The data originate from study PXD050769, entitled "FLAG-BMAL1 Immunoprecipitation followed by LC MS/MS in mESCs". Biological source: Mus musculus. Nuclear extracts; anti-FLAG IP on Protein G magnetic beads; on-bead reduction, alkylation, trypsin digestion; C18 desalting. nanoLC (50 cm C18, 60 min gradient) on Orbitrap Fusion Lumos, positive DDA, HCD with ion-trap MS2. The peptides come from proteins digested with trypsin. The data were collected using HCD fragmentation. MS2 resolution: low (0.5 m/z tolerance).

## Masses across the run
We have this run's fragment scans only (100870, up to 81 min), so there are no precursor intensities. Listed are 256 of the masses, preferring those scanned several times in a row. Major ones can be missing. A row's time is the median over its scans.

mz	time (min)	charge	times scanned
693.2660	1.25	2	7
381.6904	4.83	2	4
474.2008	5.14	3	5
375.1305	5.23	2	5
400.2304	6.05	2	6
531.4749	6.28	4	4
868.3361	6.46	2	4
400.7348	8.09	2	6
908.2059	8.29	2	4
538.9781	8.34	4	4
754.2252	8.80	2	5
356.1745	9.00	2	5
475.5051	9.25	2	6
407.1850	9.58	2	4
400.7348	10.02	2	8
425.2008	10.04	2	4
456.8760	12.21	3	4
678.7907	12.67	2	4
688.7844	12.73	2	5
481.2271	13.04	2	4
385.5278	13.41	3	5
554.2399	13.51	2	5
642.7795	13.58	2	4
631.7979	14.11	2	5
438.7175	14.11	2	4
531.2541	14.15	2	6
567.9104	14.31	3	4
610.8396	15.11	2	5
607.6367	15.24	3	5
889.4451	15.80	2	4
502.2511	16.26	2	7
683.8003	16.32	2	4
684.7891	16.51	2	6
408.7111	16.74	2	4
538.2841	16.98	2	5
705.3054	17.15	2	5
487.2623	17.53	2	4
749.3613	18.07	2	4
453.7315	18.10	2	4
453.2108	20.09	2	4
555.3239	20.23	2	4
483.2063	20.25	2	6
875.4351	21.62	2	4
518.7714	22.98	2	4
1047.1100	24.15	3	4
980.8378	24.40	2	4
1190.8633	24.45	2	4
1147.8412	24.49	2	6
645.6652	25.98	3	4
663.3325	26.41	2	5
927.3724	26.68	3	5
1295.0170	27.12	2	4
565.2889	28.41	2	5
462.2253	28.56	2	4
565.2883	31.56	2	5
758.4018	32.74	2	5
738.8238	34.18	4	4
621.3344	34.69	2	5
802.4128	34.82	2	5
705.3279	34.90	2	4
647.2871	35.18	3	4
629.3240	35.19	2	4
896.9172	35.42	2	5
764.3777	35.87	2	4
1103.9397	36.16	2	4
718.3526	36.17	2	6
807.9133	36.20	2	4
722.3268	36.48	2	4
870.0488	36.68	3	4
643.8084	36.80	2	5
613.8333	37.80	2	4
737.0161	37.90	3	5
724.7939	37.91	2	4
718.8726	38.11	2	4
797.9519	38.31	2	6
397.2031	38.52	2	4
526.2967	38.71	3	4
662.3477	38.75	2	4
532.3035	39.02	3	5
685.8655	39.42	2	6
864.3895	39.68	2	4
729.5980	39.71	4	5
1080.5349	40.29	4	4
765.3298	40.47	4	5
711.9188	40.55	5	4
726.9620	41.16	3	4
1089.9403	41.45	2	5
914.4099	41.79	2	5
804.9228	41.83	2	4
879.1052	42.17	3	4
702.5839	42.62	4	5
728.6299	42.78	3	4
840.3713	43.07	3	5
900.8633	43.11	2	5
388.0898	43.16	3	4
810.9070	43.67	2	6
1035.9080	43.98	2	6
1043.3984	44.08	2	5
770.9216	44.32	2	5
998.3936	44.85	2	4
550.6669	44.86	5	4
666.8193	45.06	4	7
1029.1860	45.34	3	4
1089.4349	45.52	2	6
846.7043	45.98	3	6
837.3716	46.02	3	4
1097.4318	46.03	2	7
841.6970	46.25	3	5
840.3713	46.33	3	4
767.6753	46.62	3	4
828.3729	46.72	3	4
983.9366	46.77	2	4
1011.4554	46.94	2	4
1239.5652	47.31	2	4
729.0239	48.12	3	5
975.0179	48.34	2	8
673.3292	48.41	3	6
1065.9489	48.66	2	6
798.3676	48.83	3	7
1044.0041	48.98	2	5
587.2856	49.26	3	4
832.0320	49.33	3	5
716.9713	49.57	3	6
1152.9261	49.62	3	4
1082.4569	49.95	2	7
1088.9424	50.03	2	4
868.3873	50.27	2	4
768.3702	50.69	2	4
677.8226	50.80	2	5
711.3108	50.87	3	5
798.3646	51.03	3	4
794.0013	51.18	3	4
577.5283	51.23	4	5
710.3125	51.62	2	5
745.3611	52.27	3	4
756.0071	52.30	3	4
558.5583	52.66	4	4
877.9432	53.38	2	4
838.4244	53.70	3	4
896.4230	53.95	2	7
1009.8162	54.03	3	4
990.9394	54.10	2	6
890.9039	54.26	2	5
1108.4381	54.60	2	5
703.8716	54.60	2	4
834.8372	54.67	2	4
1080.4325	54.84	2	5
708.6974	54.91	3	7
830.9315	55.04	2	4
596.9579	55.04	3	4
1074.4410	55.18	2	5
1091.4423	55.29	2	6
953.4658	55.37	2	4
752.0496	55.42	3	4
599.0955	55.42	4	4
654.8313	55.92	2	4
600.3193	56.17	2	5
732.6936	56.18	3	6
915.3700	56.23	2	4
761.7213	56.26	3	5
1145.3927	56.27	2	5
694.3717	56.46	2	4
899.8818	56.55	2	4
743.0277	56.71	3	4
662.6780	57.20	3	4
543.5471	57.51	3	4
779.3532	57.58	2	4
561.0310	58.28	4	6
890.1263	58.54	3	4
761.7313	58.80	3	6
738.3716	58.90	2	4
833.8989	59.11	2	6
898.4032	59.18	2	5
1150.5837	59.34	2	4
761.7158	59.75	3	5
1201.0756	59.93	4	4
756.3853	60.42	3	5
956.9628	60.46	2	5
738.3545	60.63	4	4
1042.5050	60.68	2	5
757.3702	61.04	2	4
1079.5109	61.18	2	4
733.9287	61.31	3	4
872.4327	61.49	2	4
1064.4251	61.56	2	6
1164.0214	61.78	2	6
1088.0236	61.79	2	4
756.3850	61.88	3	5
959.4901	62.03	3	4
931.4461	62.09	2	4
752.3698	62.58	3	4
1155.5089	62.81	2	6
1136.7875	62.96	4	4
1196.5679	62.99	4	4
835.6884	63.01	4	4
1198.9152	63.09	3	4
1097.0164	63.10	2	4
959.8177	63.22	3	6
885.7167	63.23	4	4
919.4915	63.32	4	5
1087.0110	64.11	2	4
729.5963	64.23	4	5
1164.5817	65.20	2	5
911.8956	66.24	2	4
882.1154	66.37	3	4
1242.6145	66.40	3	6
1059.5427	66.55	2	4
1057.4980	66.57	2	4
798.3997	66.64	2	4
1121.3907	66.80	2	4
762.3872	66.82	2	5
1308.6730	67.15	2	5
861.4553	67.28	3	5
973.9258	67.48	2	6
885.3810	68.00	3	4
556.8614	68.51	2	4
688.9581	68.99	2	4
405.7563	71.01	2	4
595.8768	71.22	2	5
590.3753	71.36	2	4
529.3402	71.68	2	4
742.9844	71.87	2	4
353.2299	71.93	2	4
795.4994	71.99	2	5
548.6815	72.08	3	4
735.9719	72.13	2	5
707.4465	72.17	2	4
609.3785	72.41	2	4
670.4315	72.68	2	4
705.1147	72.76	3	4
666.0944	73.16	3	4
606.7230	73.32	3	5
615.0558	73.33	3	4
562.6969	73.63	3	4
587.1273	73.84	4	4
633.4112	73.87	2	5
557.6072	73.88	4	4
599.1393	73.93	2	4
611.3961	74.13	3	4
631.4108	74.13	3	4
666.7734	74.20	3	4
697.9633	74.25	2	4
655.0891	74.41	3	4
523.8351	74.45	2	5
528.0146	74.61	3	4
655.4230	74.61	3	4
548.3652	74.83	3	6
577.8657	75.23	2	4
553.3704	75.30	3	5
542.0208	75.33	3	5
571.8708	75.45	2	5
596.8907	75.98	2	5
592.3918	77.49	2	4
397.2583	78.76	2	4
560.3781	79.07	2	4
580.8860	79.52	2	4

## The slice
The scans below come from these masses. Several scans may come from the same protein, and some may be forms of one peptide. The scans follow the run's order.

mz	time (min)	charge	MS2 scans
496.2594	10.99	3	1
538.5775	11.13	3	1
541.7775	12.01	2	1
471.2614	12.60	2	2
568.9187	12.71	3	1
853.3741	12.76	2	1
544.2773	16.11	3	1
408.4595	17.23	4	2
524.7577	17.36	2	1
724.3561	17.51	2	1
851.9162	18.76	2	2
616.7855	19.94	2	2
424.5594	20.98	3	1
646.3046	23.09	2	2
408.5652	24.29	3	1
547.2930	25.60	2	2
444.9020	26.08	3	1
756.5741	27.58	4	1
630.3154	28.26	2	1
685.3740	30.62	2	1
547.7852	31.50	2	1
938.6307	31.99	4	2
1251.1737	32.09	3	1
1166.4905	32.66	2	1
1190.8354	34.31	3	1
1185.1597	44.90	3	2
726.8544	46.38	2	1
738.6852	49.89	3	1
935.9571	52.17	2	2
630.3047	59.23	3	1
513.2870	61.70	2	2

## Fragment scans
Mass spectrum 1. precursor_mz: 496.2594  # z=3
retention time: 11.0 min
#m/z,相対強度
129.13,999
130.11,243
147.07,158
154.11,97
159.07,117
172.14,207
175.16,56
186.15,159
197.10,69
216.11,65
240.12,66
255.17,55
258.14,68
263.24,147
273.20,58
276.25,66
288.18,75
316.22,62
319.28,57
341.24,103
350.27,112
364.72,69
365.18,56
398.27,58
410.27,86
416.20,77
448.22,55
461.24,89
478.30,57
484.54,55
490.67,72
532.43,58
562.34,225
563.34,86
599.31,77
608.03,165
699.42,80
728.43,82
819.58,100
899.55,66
Peptide: SGKWESLHTGKEK
Certainty: 99%
Alternative assignments: none
Peak labels:
y1 147.07
y2 276.25
y4 461.24
y5 562.34
y6 699.42
y6++ 350.27
y8 899.55
y10++ 608.03
b3 273.20
y1-H2O 129.13
y2-H2O 258.14
y6-H2O++ 341.24
b3-H2O 255.17
Imm-W 159.07
y5 13C 563.34

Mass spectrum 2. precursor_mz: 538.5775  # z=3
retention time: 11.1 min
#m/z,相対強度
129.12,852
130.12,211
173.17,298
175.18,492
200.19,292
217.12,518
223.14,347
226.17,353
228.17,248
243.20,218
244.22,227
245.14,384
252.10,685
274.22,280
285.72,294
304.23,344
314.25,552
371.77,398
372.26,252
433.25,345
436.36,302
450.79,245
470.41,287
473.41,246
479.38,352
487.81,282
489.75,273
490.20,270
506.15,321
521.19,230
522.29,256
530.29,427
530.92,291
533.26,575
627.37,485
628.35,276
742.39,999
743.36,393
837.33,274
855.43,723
Peptide: DENKLNSAN[Deamidated]GHEER
Certainty: 99%
Alternative assignments: none
Peak labels:
y1 175.18
y2 304.23
y3 433.25
y4++ 285.72
y5 627.37
y5++ 314.25
y6 742.39
y6++ 371.77
y8++ 450.79
b2 245.14
b4++ 244.22
a2 217.12
y6 13C 743.36

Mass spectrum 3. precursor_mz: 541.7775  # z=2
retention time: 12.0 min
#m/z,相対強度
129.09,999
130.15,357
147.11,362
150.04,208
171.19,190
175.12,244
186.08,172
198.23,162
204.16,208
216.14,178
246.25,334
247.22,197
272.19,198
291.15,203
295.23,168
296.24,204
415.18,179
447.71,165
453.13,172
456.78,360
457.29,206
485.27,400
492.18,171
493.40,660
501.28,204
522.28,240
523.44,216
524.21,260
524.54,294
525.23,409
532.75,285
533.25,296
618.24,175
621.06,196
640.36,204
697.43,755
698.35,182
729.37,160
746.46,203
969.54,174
Peptide: LGSKGDFSSGK
Certainty: 99%
Alternative assignments: none
Peak labels:
y1 147.11
y2 204.16
y3 291.15
y5 525.23
y6 640.36
y7 697.43
y9++ 456.78
y10 969.54
y10++ 485.27
b2 171.19
y1-H2O 129.09
y2-H2O 186.08
precursor-H2O++ 532.75
y7 13C 698.35

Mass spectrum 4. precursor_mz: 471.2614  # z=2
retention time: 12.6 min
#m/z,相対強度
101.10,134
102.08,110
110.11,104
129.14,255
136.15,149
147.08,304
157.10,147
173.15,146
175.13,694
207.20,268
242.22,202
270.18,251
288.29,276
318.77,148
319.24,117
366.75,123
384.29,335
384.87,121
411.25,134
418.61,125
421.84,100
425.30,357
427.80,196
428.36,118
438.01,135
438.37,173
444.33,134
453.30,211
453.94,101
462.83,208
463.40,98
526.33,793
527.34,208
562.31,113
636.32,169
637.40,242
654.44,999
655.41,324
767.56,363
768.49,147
Peptide: SSLQTHIR
Certainty: 99%
Alternative assignments: none
Peak labels:
y3 425.30
y4 526.33
y5 654.44
y6 767.56
y7++ 427.80
b2-H2O 157.10
b3-H2O 270.18
a2 147.08
b2 or y1 175.13
y2 or b3 288.29
y6++ or b7++ 384.29
b6-NH3 or y5-NH3 637.40
Imm-H 110.11
y4 13C 527.34
y5 13C 655.41
y6 13C 768.49

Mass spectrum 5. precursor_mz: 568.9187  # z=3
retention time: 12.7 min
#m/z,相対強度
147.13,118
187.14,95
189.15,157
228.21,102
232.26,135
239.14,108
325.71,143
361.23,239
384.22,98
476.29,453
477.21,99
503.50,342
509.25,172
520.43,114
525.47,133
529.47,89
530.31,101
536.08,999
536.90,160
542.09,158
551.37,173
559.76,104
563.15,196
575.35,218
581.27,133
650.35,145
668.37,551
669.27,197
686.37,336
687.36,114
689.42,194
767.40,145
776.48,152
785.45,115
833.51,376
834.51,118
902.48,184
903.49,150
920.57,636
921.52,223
Peptide: HTADSSSVSGSNVDEGR
Certainty: 99%
Alternative assignments: none
Peak labels:
y2 232.26
y3 361.23
y4 476.29
y5 575.35
y6 689.42
y7 776.48
y8 833.51
y9 920.57
b2 239.14
b7 686.37
b8 785.45
y9-H2O 902.48
b6-H2O 581.27
b7-H2O 668.37
b8-H2O 767.40
b8-H2O++ 384.22
precursor-H2O+++ 563.15
y4 13C 477.21
b7-H2O 13C 669.27
b7 13C 687.36
y8 13C 834.51
y9 13C 921.52

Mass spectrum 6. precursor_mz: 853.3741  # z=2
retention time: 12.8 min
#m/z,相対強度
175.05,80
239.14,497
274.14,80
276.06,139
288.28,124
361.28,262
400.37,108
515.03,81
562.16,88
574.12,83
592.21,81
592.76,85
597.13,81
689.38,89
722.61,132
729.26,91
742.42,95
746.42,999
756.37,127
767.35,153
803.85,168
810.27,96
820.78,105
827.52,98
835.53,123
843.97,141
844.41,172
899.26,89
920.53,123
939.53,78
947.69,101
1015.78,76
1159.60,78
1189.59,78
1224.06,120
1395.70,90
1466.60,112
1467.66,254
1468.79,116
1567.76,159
Peptide: HTADSSSVSGSNVDEGR selected as M+1
Certainty: 99%
Alternative assignments: none
Peak labels:
y1 175.05
y3 361.28
y6 689.38
y9 920.53
y14 1395.70
y15 1466.60
y16 1567.76
b2 239.14
b8-H2O 767.35
precursor-H2O++ 843.97

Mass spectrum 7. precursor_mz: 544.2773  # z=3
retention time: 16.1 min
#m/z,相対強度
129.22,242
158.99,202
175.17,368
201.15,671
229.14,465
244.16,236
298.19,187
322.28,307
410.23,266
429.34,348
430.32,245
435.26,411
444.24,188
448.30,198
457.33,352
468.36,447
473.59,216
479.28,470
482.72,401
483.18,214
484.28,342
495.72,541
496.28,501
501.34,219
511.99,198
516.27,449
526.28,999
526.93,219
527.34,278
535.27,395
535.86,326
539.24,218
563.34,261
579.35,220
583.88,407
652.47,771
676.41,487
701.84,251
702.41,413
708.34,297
Peptide: DLVHSN[Deamidated]KKEQEFR
Certainty: 90%
Alternative assignments: none
Peak labels:
y1 175.17
y2 322.28
y4 579.35
y5 708.34
y7++ 482.72
y9++ 583.88
y10++ 652.47
y11++ 701.84
y11+++ 468.36
b2 229.14
b9++ 526.93
a2 201.15

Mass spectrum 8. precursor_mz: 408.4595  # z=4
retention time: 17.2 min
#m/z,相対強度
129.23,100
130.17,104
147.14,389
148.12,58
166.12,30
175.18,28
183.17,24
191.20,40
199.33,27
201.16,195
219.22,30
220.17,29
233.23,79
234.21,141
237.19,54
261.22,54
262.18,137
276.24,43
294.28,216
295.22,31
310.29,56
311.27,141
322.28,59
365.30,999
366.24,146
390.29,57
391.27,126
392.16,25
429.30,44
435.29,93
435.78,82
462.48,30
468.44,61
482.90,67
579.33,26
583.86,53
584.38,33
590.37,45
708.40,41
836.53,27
The same neutral mass as scan 7, in a different charge state. Recurring here: that scan's y1, y2, y4, y5, y7++ and y9++.
Peptide: DLVHSN[Deamidated]KKEQEFR
Certainty: 95%
Alternative assignments: none
Peak labels:
y1 175.18
y2 322.28
y4 579.33
y5 708.40
y6 836.53
y7++ 482.90
y9++ 583.86
y10+++ 435.29
b4++ 233.23
a2 201.16

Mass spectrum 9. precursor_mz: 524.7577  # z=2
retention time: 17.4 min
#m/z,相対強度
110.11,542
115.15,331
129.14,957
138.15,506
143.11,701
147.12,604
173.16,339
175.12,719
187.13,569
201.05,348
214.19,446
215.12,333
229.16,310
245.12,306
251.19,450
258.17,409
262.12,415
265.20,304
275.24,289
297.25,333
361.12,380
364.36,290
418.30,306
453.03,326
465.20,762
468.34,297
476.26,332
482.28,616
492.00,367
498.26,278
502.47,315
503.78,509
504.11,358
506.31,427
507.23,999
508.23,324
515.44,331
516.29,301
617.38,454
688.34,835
Peptide: AAAM[Oxidation]AN[Deamidated]NLQK
Certainty: 75%
Alternative assignments: AAAM[Oxidation]ANN[Deamidated]LQK (20%)
Peak labels, taking the likeliest candidate:
y1 147.12
y2 275.24
y5 617.38
y6 688.34
y7++ 418.30
b2 143.11
b3 214.19
b4 361.12
y1-H2O 129.14
a2 115.15

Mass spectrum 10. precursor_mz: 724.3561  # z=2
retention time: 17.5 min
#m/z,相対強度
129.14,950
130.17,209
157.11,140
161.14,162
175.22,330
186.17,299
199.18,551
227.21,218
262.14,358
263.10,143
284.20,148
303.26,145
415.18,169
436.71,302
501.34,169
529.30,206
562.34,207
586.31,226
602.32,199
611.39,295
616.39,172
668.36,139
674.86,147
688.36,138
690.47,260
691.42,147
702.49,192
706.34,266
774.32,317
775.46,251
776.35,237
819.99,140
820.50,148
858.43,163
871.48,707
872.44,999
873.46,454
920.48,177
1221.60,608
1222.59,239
Peptide: LLGDEDDQSTAKR
Certainty: 99%
Alternative assignments: none
Peak labels:
y1 175.22
y2 303.26
y5 562.34
y6 690.47
y8 920.48
y11 1221.60
y11++ 611.39
b2 227.21
b3 284.20
y1-H2O 157.11
y11-H2O++ 602.32
a2 199.18
a8 858.43
y6 13C 691.42
y11 13C 1222.59

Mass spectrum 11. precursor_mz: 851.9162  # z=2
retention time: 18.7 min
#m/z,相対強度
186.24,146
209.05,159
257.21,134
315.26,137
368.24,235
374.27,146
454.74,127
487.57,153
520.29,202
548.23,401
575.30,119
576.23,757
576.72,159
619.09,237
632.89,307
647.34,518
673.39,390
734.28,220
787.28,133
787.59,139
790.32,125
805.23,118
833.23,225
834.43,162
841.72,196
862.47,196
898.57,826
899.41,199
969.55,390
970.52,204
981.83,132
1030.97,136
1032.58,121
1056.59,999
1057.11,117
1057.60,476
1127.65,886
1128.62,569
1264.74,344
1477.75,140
Peptide: [Gln->pyro-Glu]-QAGQAHASAGPAPATQTR
Certainty: 99%
Alternative assignments: none
Peak labels:
y6 673.39
y9 898.57
y10 969.55
y11 1056.59
y12 1127.65
y13 1264.74
y13++ 632.89
b4 368.24
b6 576.23
b7 647.34
b8 734.28
b10 862.47
a6 548.23
y9 13C 899.41
y10 13C 970.52
y12 13C 1128.62

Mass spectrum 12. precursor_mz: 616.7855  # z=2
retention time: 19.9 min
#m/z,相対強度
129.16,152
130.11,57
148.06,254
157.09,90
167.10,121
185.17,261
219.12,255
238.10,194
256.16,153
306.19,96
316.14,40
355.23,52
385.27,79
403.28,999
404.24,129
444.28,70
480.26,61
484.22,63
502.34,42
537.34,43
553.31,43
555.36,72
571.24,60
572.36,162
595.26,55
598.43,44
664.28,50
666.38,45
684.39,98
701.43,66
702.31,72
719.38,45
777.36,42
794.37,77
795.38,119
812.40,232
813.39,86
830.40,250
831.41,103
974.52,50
Peptide: EEKDSLQPSAE
Certainty: 99%
Alternative assignments: none
Peak labels:
y1 148.06
y2 219.12
y3 306.19
y4 403.28
y9 974.52
b4 502.34
b6 702.31
b7 830.40
y4-H2O 385.27
b4-H2O 484.22
b5-H2O 571.24
b6-H2O 684.39
b7-H2O 812.40
y4 13C 404.24
b7 13C 831.41

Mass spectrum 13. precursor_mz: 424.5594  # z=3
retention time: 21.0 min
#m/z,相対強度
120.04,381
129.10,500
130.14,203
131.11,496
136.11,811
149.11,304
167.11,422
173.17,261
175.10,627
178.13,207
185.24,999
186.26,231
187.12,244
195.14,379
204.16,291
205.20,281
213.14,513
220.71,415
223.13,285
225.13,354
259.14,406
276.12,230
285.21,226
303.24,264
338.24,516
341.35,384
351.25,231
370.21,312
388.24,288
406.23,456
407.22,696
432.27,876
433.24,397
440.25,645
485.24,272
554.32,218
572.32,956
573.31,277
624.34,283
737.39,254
Peptide: YSHFLAIHQR
Certainty: 99%
Alternative assignments: none
Peak labels:
y1 175.10
y2 303.24
y3 440.25
y5 624.34
y6 737.39
y8+++ 341.35
b3 388.24
b8++ 485.24
y2-H2O 285.21
b6-H2O++ 351.25
a2 223.13
y9+++ or b3-H2O 370.21
Imm-F 120.04
Imm-Y 136.11

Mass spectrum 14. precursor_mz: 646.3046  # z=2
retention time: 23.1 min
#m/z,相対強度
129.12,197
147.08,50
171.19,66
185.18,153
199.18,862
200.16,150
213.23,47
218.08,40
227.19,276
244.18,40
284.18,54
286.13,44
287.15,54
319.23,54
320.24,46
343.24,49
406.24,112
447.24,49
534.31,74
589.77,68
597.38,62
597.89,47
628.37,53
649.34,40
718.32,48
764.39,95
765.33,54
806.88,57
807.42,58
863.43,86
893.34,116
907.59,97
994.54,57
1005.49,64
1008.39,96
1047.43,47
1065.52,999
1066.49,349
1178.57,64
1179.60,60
Relative to scan 10, this peptide measures about 156.10 Da lighter. Shared peaks include that scan's b2 and b3. Shifted by that mass: that scan's y2 to 147.08 (y1 here), y5 to 406.24 (y4 here), y6 to 534.31 (y5 here), y8 to 764.39 (y7 here), y11 to 1065.52 (y10 here).
Peptide: LLGDEDDQSTAK
Certainty: 99%
Alternative assignments: none
Peak labels:
y1 147.08
y2 218.08
y3 319.23
y4 406.24
y5 534.31
y6 649.34
y7 764.39
y8 893.34
y8++ 447.24
y9 1008.39
y10 1065.52
y11 1178.57
y11++ 589.77
b2 227.19
b3 284.18
y1-H2O 129.12
y10-H2O 1047.43
a2 199.18
y7 13C 765.33
y10 13C 1066.49
y11 13C 1179.60

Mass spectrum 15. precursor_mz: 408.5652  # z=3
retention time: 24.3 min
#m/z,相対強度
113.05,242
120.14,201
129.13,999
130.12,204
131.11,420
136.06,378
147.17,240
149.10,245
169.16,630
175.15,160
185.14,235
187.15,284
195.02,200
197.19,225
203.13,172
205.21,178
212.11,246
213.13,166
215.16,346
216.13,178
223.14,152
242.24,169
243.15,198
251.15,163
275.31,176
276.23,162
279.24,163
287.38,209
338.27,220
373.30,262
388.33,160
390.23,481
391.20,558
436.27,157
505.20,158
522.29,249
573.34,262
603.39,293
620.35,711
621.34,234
Peptide: KFMDVSQLKK
Certainty: 99%
Alternative assignments: none
Peak labels:
y1 147.17
y2 275.31
y3 388.33
y5 603.39
b4 522.29
y1-H2O 129.13
b3-NH3 390.23
b4-NH3 505.20
Imm-F 120.14

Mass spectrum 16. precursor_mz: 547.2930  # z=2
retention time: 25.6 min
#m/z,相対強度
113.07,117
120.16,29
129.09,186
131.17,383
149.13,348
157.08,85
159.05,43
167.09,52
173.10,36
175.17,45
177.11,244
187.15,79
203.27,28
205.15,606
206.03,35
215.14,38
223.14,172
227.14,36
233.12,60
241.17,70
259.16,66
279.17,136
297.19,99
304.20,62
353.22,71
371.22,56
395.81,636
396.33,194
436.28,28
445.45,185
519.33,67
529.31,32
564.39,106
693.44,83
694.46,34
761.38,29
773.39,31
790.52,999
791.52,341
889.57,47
Peptide: GFVPEKNFR
Certainty: 99%
Alternative assignments: none
Peak labels:
y1 175.17
y3 436.28
y4 564.39
y5 693.44
y6 790.52
y6++ 395.81
y7 889.57
y7++ 445.45
b2 205.15
y1-H2O 157.08
y6-NH3 773.39
b2-H2O 187.15
a2 177.11
Imm-F 120.16
y5 13C 694.46
y6 13C 791.52

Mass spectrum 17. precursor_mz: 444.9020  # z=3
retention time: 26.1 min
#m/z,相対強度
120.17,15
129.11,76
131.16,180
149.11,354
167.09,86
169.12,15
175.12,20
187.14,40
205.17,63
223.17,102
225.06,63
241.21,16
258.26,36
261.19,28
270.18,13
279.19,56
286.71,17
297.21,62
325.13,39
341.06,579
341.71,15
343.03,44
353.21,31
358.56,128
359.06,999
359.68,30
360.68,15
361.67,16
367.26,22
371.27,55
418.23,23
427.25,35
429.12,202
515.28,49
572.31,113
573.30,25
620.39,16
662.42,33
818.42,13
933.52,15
Peptide: LGTKDFVGPNER
Certainty: 90%
Alternative assignments: none
Peak labels:
y3 418.23
y5 572.31
y8 933.52
b6 662.42
y5 13C 573.30

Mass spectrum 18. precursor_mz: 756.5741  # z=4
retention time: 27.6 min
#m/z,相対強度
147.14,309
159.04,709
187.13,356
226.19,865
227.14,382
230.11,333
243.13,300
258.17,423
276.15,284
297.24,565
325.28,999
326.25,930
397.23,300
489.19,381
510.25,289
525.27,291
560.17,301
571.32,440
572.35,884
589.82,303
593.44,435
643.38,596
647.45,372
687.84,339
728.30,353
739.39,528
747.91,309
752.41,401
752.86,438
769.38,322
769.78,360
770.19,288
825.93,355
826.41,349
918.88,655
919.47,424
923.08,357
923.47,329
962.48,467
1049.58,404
Peptide: WAHDKFSGEEGEIEDDESGTENREEK
Certainty: 99%
Alternative assignments: none
Peak labels:
y1 147.14
y2 276.15
y8 962.48
y9 1049.58
y9++ 525.27
y13++ 769.78
y14++ 825.93
y16++ 918.88
b2 258.17
b4 510.25
b16++ 923.47
a2 230.11
precursor-H2O++++ 752.41
Imm-W 159.04

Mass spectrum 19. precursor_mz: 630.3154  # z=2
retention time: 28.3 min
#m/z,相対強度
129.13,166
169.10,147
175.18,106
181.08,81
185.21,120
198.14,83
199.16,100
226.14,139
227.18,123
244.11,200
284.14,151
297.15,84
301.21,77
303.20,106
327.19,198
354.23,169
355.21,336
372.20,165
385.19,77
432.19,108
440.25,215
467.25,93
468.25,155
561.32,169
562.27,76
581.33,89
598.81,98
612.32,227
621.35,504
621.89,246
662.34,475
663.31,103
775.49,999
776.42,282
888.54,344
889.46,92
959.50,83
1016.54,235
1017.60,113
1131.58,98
Peptide: QDGAILTEEGAR
Certainty: 99%
Alternative assignments: none
Peak labels:
y1 175.18
y3 303.20
y4 432.19
y5 561.32
y6 662.34
y7 775.49
y8 888.54
y9 959.50
y10 1016.54
y11 1131.58
b2 244.11
b3 301.21
b4 372.20
b2-H2O 226.14
b3-NH3 284.14
b4-H2O 354.23
b4-NH3 355.21
b5-H2O 467.25
b5-NH3 468.25
b6-NH3 581.33
precursor-H2O++ 621.35
y5 13C 562.27
y6 13C 663.31
y7 13C 776.42
y8 13C 889.46
y10 13C 1017.60

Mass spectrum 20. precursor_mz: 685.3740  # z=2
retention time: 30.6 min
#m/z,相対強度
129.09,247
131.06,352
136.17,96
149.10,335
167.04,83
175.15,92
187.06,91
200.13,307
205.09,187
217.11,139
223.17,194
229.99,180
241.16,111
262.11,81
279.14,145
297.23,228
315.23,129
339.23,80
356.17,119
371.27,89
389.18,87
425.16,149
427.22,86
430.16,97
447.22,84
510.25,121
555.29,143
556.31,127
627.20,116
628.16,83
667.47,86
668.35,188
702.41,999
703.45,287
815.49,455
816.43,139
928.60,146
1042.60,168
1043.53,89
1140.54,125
Peptide: GAAQNIIPASTGAAK
Certainty: 95%
Alternative assignments: none
Peak labels:
y5 447.22
y8 702.41
y9 815.49
y10 928.60
y11 1042.60
b2 129.09
b3 200.13
b6 555.29
b7 668.35
y5-NH3 430.16
b5-NH3 425.16
y8 13C 703.45
y9 13C 816.43
y11 13C 1043.53

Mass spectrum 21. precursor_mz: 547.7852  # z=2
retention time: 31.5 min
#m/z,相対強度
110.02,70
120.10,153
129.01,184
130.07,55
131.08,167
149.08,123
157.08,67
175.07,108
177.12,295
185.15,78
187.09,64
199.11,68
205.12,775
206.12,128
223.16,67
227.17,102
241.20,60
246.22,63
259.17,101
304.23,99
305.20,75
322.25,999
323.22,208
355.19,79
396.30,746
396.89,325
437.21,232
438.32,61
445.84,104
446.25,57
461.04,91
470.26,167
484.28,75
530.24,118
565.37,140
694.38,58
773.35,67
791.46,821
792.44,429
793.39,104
Relative to scan 16, the neutral mass is about 0.98 Da heavier. The peaks in common include scan 16's b2, y1, y6++ and y7++.
Peptide: GFVPEKN[Deamidated]FR
Certainty: 98%
Alternative assignments: none
Peak labels:
y1 175.07
y2 322.25
y3 437.21
y4 565.37
y5 694.38
y6 791.46
y6++ 396.30
y7++ 445.84
b2 205.12
b3 304.23
b5 530.24
b8++ 461.04
y1-H2O 157.08
b2-H2O 187.09
a2 177.12
Imm-F 120.10
y3 13C 438.32
y6 13C 792.44

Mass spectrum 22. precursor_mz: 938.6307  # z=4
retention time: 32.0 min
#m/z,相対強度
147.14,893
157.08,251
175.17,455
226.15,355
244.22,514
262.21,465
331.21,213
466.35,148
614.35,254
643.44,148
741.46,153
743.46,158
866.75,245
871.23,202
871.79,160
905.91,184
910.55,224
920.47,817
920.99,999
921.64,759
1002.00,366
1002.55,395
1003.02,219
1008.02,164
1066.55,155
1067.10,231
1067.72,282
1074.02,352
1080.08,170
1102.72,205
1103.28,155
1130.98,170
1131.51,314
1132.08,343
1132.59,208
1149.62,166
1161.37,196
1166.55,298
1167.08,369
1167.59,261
Peptide: SSSSSSQSS[Phospho]HSYKAEEYPEEAEEREESTSGFDK
Certainty: 10%
Alternative assignments: SSSS[Phospho]SSQSSHSYKAEEYPEEAEEREESTSGFDK (10%); SSSSSSQSSHS[Phospho]YKAEEYPEEAEEREESTSGFDK (10%); SSSSSSQS[Phospho]SHSYKAEEYPEEAEEREESTSGFDK (10%)
Peak labels, taking the likeliest candidate:
y1 147.14
y4 466.35
y7 741.46
y16++ 920.47
y16+++ 614.35
y17++ 1002.00
y18++ 1066.55
y19++ 1130.98
y20++ 1166.55
b2 175.17
b2-H2O 157.08
b4-H2O 331.21
b3-H2O or y2-H2O 244.22
y2 or b3 262.21

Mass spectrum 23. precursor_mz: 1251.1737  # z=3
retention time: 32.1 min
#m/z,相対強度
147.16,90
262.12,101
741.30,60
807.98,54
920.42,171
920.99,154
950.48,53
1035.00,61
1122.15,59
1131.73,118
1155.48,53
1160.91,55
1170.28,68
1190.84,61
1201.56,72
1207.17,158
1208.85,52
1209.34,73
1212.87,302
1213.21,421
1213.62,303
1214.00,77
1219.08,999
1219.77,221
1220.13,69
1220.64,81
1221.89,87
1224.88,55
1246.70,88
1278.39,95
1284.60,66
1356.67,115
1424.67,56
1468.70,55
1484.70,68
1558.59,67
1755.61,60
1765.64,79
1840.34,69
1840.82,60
Peptide: S[Phospho]SSSSSQSSHSYKAEEYPEEAEEREESTSGFDK
Certainty: 10%
Alternative assignments: SSSSSSQSSHS[Phospho]YKAEEYPEEAEEREESTSGFDK (10%); SSSSSSQSS[Phospho]HSYKAEEYPEEAEEREESTSGFDK (10%); SSSS[Phospho]SSQSSHSYKAEEYPEEAEEREESTSGFDK (10%)
Peak labels, taking the likeliest candidate:
y1 147.16
y2 262.12
y7 741.30
y10 1155.48
y11 1284.60
y13 1484.70
y16++ 920.42
y19-H2O++ 1122.15
y21-H2O++ or y21-NH3++ 1221.89

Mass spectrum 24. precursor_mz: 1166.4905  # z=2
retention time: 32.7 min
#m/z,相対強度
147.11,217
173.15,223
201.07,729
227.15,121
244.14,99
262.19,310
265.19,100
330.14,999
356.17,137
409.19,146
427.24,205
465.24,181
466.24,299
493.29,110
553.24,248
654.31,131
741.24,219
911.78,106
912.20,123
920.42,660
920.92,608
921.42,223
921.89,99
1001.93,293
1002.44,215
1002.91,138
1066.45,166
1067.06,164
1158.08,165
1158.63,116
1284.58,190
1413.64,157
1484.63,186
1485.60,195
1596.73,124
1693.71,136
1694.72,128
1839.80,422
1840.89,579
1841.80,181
Peptide: AEEYPEEAEEREESTSGFDK
Certainty: 99%
Alternative assignments: none
Peak labels:
y1 147.11
y2 262.19
y3 409.19
y4 466.24
y5 553.24
y6 654.31
y7 741.24
y11 1284.58
y12 1413.64
y13 1484.63
y16 1839.80
y16++ 920.42
y17++ 1001.93
y18++ 1066.45
b2 201.07
b3 330.14
b4 493.29
y2-H2O 244.14
y14-NH3 1596.73
a2 173.15
a4 465.24
y13 13C 1485.60
y16 13C 1840.89

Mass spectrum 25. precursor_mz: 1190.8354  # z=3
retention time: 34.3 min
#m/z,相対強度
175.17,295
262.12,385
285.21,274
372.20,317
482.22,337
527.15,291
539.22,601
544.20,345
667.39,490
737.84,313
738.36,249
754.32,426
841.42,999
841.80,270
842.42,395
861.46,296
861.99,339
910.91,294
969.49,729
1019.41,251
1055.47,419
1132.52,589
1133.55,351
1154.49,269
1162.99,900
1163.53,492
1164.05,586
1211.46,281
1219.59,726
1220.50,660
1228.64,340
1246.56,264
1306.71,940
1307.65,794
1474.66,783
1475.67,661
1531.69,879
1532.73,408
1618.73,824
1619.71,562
Peptide: QGGYSSQSNYSSPGSSQSYSGPASSYQSSQGGYSR
Certainty: 90%
Alternative assignments: none
Peak labels:
y1 175.17
y2 262.12
y4 482.22
y5 539.22
y6 667.39
y7 754.32
y8 841.42
y9 969.49
y10 1132.52
y11 1219.59
y12 1306.71
y14 1474.66
y14++ 737.84
y15 1531.69
y16 1618.73
y23++ 1162.99
b12 1246.56
y23-NH3++ or y23-H2O++ 1154.49
b25-H2O++ or b25-NH3++ 1211.46
y10 13C 1133.55
y11 13C 1220.50
y12 13C 1307.65
y14 13C 1475.67
y15 13C 1532.73
y16 13C 1619.71

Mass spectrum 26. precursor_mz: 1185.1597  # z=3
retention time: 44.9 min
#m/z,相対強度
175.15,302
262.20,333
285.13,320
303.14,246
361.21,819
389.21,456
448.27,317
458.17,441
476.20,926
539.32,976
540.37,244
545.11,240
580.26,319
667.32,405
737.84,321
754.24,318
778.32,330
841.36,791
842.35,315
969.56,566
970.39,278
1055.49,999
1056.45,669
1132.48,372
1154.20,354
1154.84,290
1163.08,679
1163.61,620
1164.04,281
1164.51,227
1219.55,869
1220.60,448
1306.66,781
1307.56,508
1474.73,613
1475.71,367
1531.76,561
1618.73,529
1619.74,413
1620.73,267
Against scan 25, this peptide measures about 17.03 Da lighter. Recurring here: that scan's y10, y11, y12, y14, y14++, y15, y16 and y23++.
Peptide: [Gln->pyro-Glu]-QGGYSSQSNYSSPGSSQSYSGPASSYQSSQGGYSR
Certainty: 99%
Alternative assignments: none
Peak labels:
y1 175.15
y2 262.20
y5 539.32
y6 667.32
y7 754.24
y8 841.36
y9 969.56
y10 1132.48
y11 1219.55
y12 1306.66
y14 1474.73
y14++ 737.84
y15 1531.76
y16 1618.73
y23++ 1163.08
b4 389.21
b5 476.20
b8 778.32
b10 1055.49
y23-NH3++ 1154.84
b5-H2O 458.17
b6-H2O 545.11
y5 13C 540.37
y8 13C 842.35
y9 13C 970.39
b10 13C 1056.45
y11 13C 1220.60
y12 13C 1307.56
y14 13C 1475.71
y16 13C 1619.74

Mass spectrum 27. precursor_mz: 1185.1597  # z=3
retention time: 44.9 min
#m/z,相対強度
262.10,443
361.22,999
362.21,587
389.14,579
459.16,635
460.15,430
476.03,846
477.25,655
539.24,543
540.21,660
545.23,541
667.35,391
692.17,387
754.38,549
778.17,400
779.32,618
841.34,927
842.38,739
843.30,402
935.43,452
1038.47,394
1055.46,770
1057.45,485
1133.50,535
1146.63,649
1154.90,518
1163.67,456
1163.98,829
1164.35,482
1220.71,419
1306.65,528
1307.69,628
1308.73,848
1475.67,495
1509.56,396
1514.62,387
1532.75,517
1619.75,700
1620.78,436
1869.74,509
The same precursor as scan 26 and at about the same time. Recurring here: that scan's b8, b10, y2, y5, y6, y7, y8 and y12.
Peptide: [Gln->pyro-Glu]-QGGYSSQSNYSSPGSSQSYSGPASSYQSSQGGYSR
Certainty: 90%
Alternative assignments: none
Peak labels:
y2 262.10
y5 539.24
y6 667.35
y7 754.38
y8 841.34
y12 1306.65
b4 389.14
b5 476.03
b8 778.17
b10 1055.46
b5-NH3 459.16
b6-H2O 545.23

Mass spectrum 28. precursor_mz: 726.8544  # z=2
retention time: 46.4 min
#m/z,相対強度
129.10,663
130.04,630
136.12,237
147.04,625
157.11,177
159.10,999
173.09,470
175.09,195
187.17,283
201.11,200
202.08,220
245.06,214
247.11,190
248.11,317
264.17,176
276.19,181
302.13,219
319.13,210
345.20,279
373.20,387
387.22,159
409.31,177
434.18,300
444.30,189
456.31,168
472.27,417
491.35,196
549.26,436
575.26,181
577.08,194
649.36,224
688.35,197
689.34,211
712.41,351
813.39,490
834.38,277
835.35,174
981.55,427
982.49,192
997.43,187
Peptide: [Gln->pyro-Glu]-QNFVFKEEDSVK
Certainty: 90%
Alternative assignments: none
Peak labels:
y1 147.04
y7 834.38
y8 981.55
y8++ 491.35
b3 373.20
b4 472.27
y1-H2O 129.10
y6-H2O 688.35
y6-NH3 689.34
a3 345.20
a4 444.30
y7 13C 835.35
y8 13C 982.49

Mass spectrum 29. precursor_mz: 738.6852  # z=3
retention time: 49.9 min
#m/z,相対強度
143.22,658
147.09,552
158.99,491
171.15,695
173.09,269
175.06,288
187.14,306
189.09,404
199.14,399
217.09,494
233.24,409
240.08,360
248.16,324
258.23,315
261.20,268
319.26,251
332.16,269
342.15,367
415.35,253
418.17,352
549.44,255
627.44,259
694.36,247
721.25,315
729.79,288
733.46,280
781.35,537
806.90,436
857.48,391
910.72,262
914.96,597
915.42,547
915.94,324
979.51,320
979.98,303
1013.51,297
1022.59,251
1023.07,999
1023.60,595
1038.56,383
Peptide: GLSEDTTEETLKESFEGSVR
Certainty: 90%
Alternative assignments: none
Peak labels:
y1 175.06
y4 418.17
y6 694.36
y7 781.35
y8 910.72
y9 1038.56
y18++ 1022.59
b2 171.15
b3 258.23
y18-H2O++ 1013.51
a2 143.22

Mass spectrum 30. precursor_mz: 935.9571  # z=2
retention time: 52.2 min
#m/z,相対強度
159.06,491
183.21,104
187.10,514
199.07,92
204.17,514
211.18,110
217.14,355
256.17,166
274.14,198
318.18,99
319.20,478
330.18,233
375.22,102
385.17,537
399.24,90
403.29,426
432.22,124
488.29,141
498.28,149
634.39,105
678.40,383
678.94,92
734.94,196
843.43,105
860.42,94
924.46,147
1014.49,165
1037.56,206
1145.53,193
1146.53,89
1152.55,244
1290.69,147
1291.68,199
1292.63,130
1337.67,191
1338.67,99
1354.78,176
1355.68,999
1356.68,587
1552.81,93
Peptide: WSGTTSSKRMSQSQTAK
Certainty: 90%
Alternative assignments: none
Peak labels:
y3 319.20
b2 274.14
b4 432.22
b12 1337.67
b14 1552.81
b2-H2O 256.17

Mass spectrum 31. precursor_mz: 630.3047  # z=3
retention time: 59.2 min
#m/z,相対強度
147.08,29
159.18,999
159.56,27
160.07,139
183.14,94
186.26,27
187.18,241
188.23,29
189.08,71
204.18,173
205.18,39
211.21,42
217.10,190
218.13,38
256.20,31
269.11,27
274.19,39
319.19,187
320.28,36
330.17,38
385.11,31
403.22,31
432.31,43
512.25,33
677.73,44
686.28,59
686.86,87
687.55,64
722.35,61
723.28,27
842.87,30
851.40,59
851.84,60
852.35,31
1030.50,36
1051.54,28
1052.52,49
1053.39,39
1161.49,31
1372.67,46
Peptide: WSGTTSSKRM[Oxidation]SQSQTAK selected as M+2
Certainty: 60%
Alternative assignments: WSGTTSSKRM[Oxidation]SQ[Deamidated]SQTAK selected as M+1 (15%); WSGTTSSKRM[Oxidation]SQSQ[Deamidated]TAK selected as M+1 (10%)
Peak labels, taking the likeliest candidate:
y1 147.08
y3 319.19
y9 1052.52
y16++ 851.40
b2 274.19
b4 432.31
b4++ 217.10
b2-H2O 256.20
Imm-W 159.18
y9 13C 1053.39

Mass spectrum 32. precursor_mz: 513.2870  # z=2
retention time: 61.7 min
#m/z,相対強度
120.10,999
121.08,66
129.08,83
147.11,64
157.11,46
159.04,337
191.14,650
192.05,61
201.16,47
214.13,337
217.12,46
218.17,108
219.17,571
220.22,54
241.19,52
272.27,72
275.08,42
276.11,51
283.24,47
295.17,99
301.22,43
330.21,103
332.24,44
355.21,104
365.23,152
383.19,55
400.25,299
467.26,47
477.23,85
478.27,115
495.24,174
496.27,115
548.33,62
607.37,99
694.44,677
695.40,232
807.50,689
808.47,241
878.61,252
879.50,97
Peptide: FAISELFAK
Certainty: 99%
Alternative assignments: none
Peak labels:
y1 147.11
y2 218.17
y3 365.23
y4 478.27
y5 607.37
y6 694.44
y7 807.50
y8 878.61
b2 219.17
b3 332.24
b5 548.33
b7 808.47
b8 879.50
y1-H2O 129.08
y5-H2O++ 295.17
a2 191.14
y6 13C 695.40

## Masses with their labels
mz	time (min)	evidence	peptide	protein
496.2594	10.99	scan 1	SGKWESLHTGKEK	Thrap3
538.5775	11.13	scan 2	DENKLNSAN[Deamidated]GHEER	Rbm39
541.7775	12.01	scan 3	LGSKGDFSSGK	Thrap3
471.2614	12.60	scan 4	SSLQTHIR	Zbtb24
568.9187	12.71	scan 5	HTADSSSVSGSNVDEGR	Zbtb24
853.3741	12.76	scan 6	HTADSSSVSGSNVDEGR selected as M+1	Zbtb24
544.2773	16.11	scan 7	DLVHSN[Deamidated]KKEQEFR	Thrap3
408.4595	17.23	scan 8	DLVHSN[Deamidated]KKEQEFR	Thrap3
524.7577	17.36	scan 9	AAAM[Oxidation]AN[Deamidated]NLQK (site uncertain)	Rbm39
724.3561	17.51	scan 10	LLGDEDDQSTAKR	Zbtb24
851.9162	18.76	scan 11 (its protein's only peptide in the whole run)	[Gln->pyro-Glu]-QAGQAHASAGPAPATQTR	Erdr1 (rests on one peptide)
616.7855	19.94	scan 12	EEKDSLQPSAE	Thrap3
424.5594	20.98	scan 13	YSHFLAIHQR	Zbtb24
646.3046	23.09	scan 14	LLGDEDDQSTAK	Zbtb24
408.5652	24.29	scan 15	KFMDVSQLKK	Zbtb24
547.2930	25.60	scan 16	GFVPEKNFR	Thrap3
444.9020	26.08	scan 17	LGTKDFVGPNER	Thrap3
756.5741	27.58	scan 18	WAHDKFSGEEGEIEDDESGTENREEK	Thrap3
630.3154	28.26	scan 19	QDGAILTEEGAR	edr
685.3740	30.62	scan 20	GAAQNIIPASTGAAK	Gapdh
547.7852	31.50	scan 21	GFVPEKN[Deamidated]FR	Thrap3
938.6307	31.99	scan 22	SSSSSSQSS[Phospho]HSYKAEEYPEEAEEREESTSGFDK (only a guess)	Thrap3, if the peptide is right
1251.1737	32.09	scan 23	S[Phospho]SSSSSQSSHSYKAEEYPEEAEEREESTSGFDK (only a guess)	Thrap3, if the peptide is right
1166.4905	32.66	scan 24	AEEYPEEAEEREESTSGFDK	Thrap3
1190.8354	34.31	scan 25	QGGYSSQSNYSSPGSSQSYSGPASSYQSSQGGYSR	Ilf3
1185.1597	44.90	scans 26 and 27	[Gln->pyro-Glu]-QGGYSSQSNYSSPGSSQSYSGPASSYQSSQGGYSR	Ilf3
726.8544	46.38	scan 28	[Gln->pyro-Glu]-QNFVFKEEDSVK	Zbtb24
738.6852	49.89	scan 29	GLSEDTTEETLKESFEGSVR	Ncl
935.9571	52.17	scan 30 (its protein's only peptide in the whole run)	WSGTTSSKRMSQSQTAK	Mre11 (rests on one peptide)
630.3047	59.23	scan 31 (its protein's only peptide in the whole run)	WSGTTSSKRM[Oxidation]SQSQTAK selected as M+2 (uncertain)	Mre11 (rests on one peptide)
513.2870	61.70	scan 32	FAISELFAK	Ncl

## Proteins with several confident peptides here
- Scans 1, 3, 7, 8, 12, 16, 17, 18, 21 and 24: 8 peptides of Thyroid hormone receptor-associated protein 3 (Thrap3, Q569Z6). These scans cover residues 466-478, 511-519, 545-555, 593-605, 789-808, 811-822 and 918-951 of its 951 residues. Scans 22 and 23 may belong here too.
- Scans 2 and 9: 2 peptides of RNA-binding protein 39 (Rbm39, Q8VH51). These scans cover residues 18-31 and 235-244 of its 530 residues.
- Scans 4, 5, 6, 10, 13, 14, 15 and 28: 7 peptides of Zinc finger and BTB domain-containing protein 24 (Zbtb24, Q80X44). These scans cover residues 196-207, 268-280, 304-313, 413-422, 446-453 and 516-532 of its 710 residues.
- Scans 29 and 32: 2 peptides of Nucleolin (Ncl, P09405). These scans cover residues 327-335 and 575-594 of its 707 residues.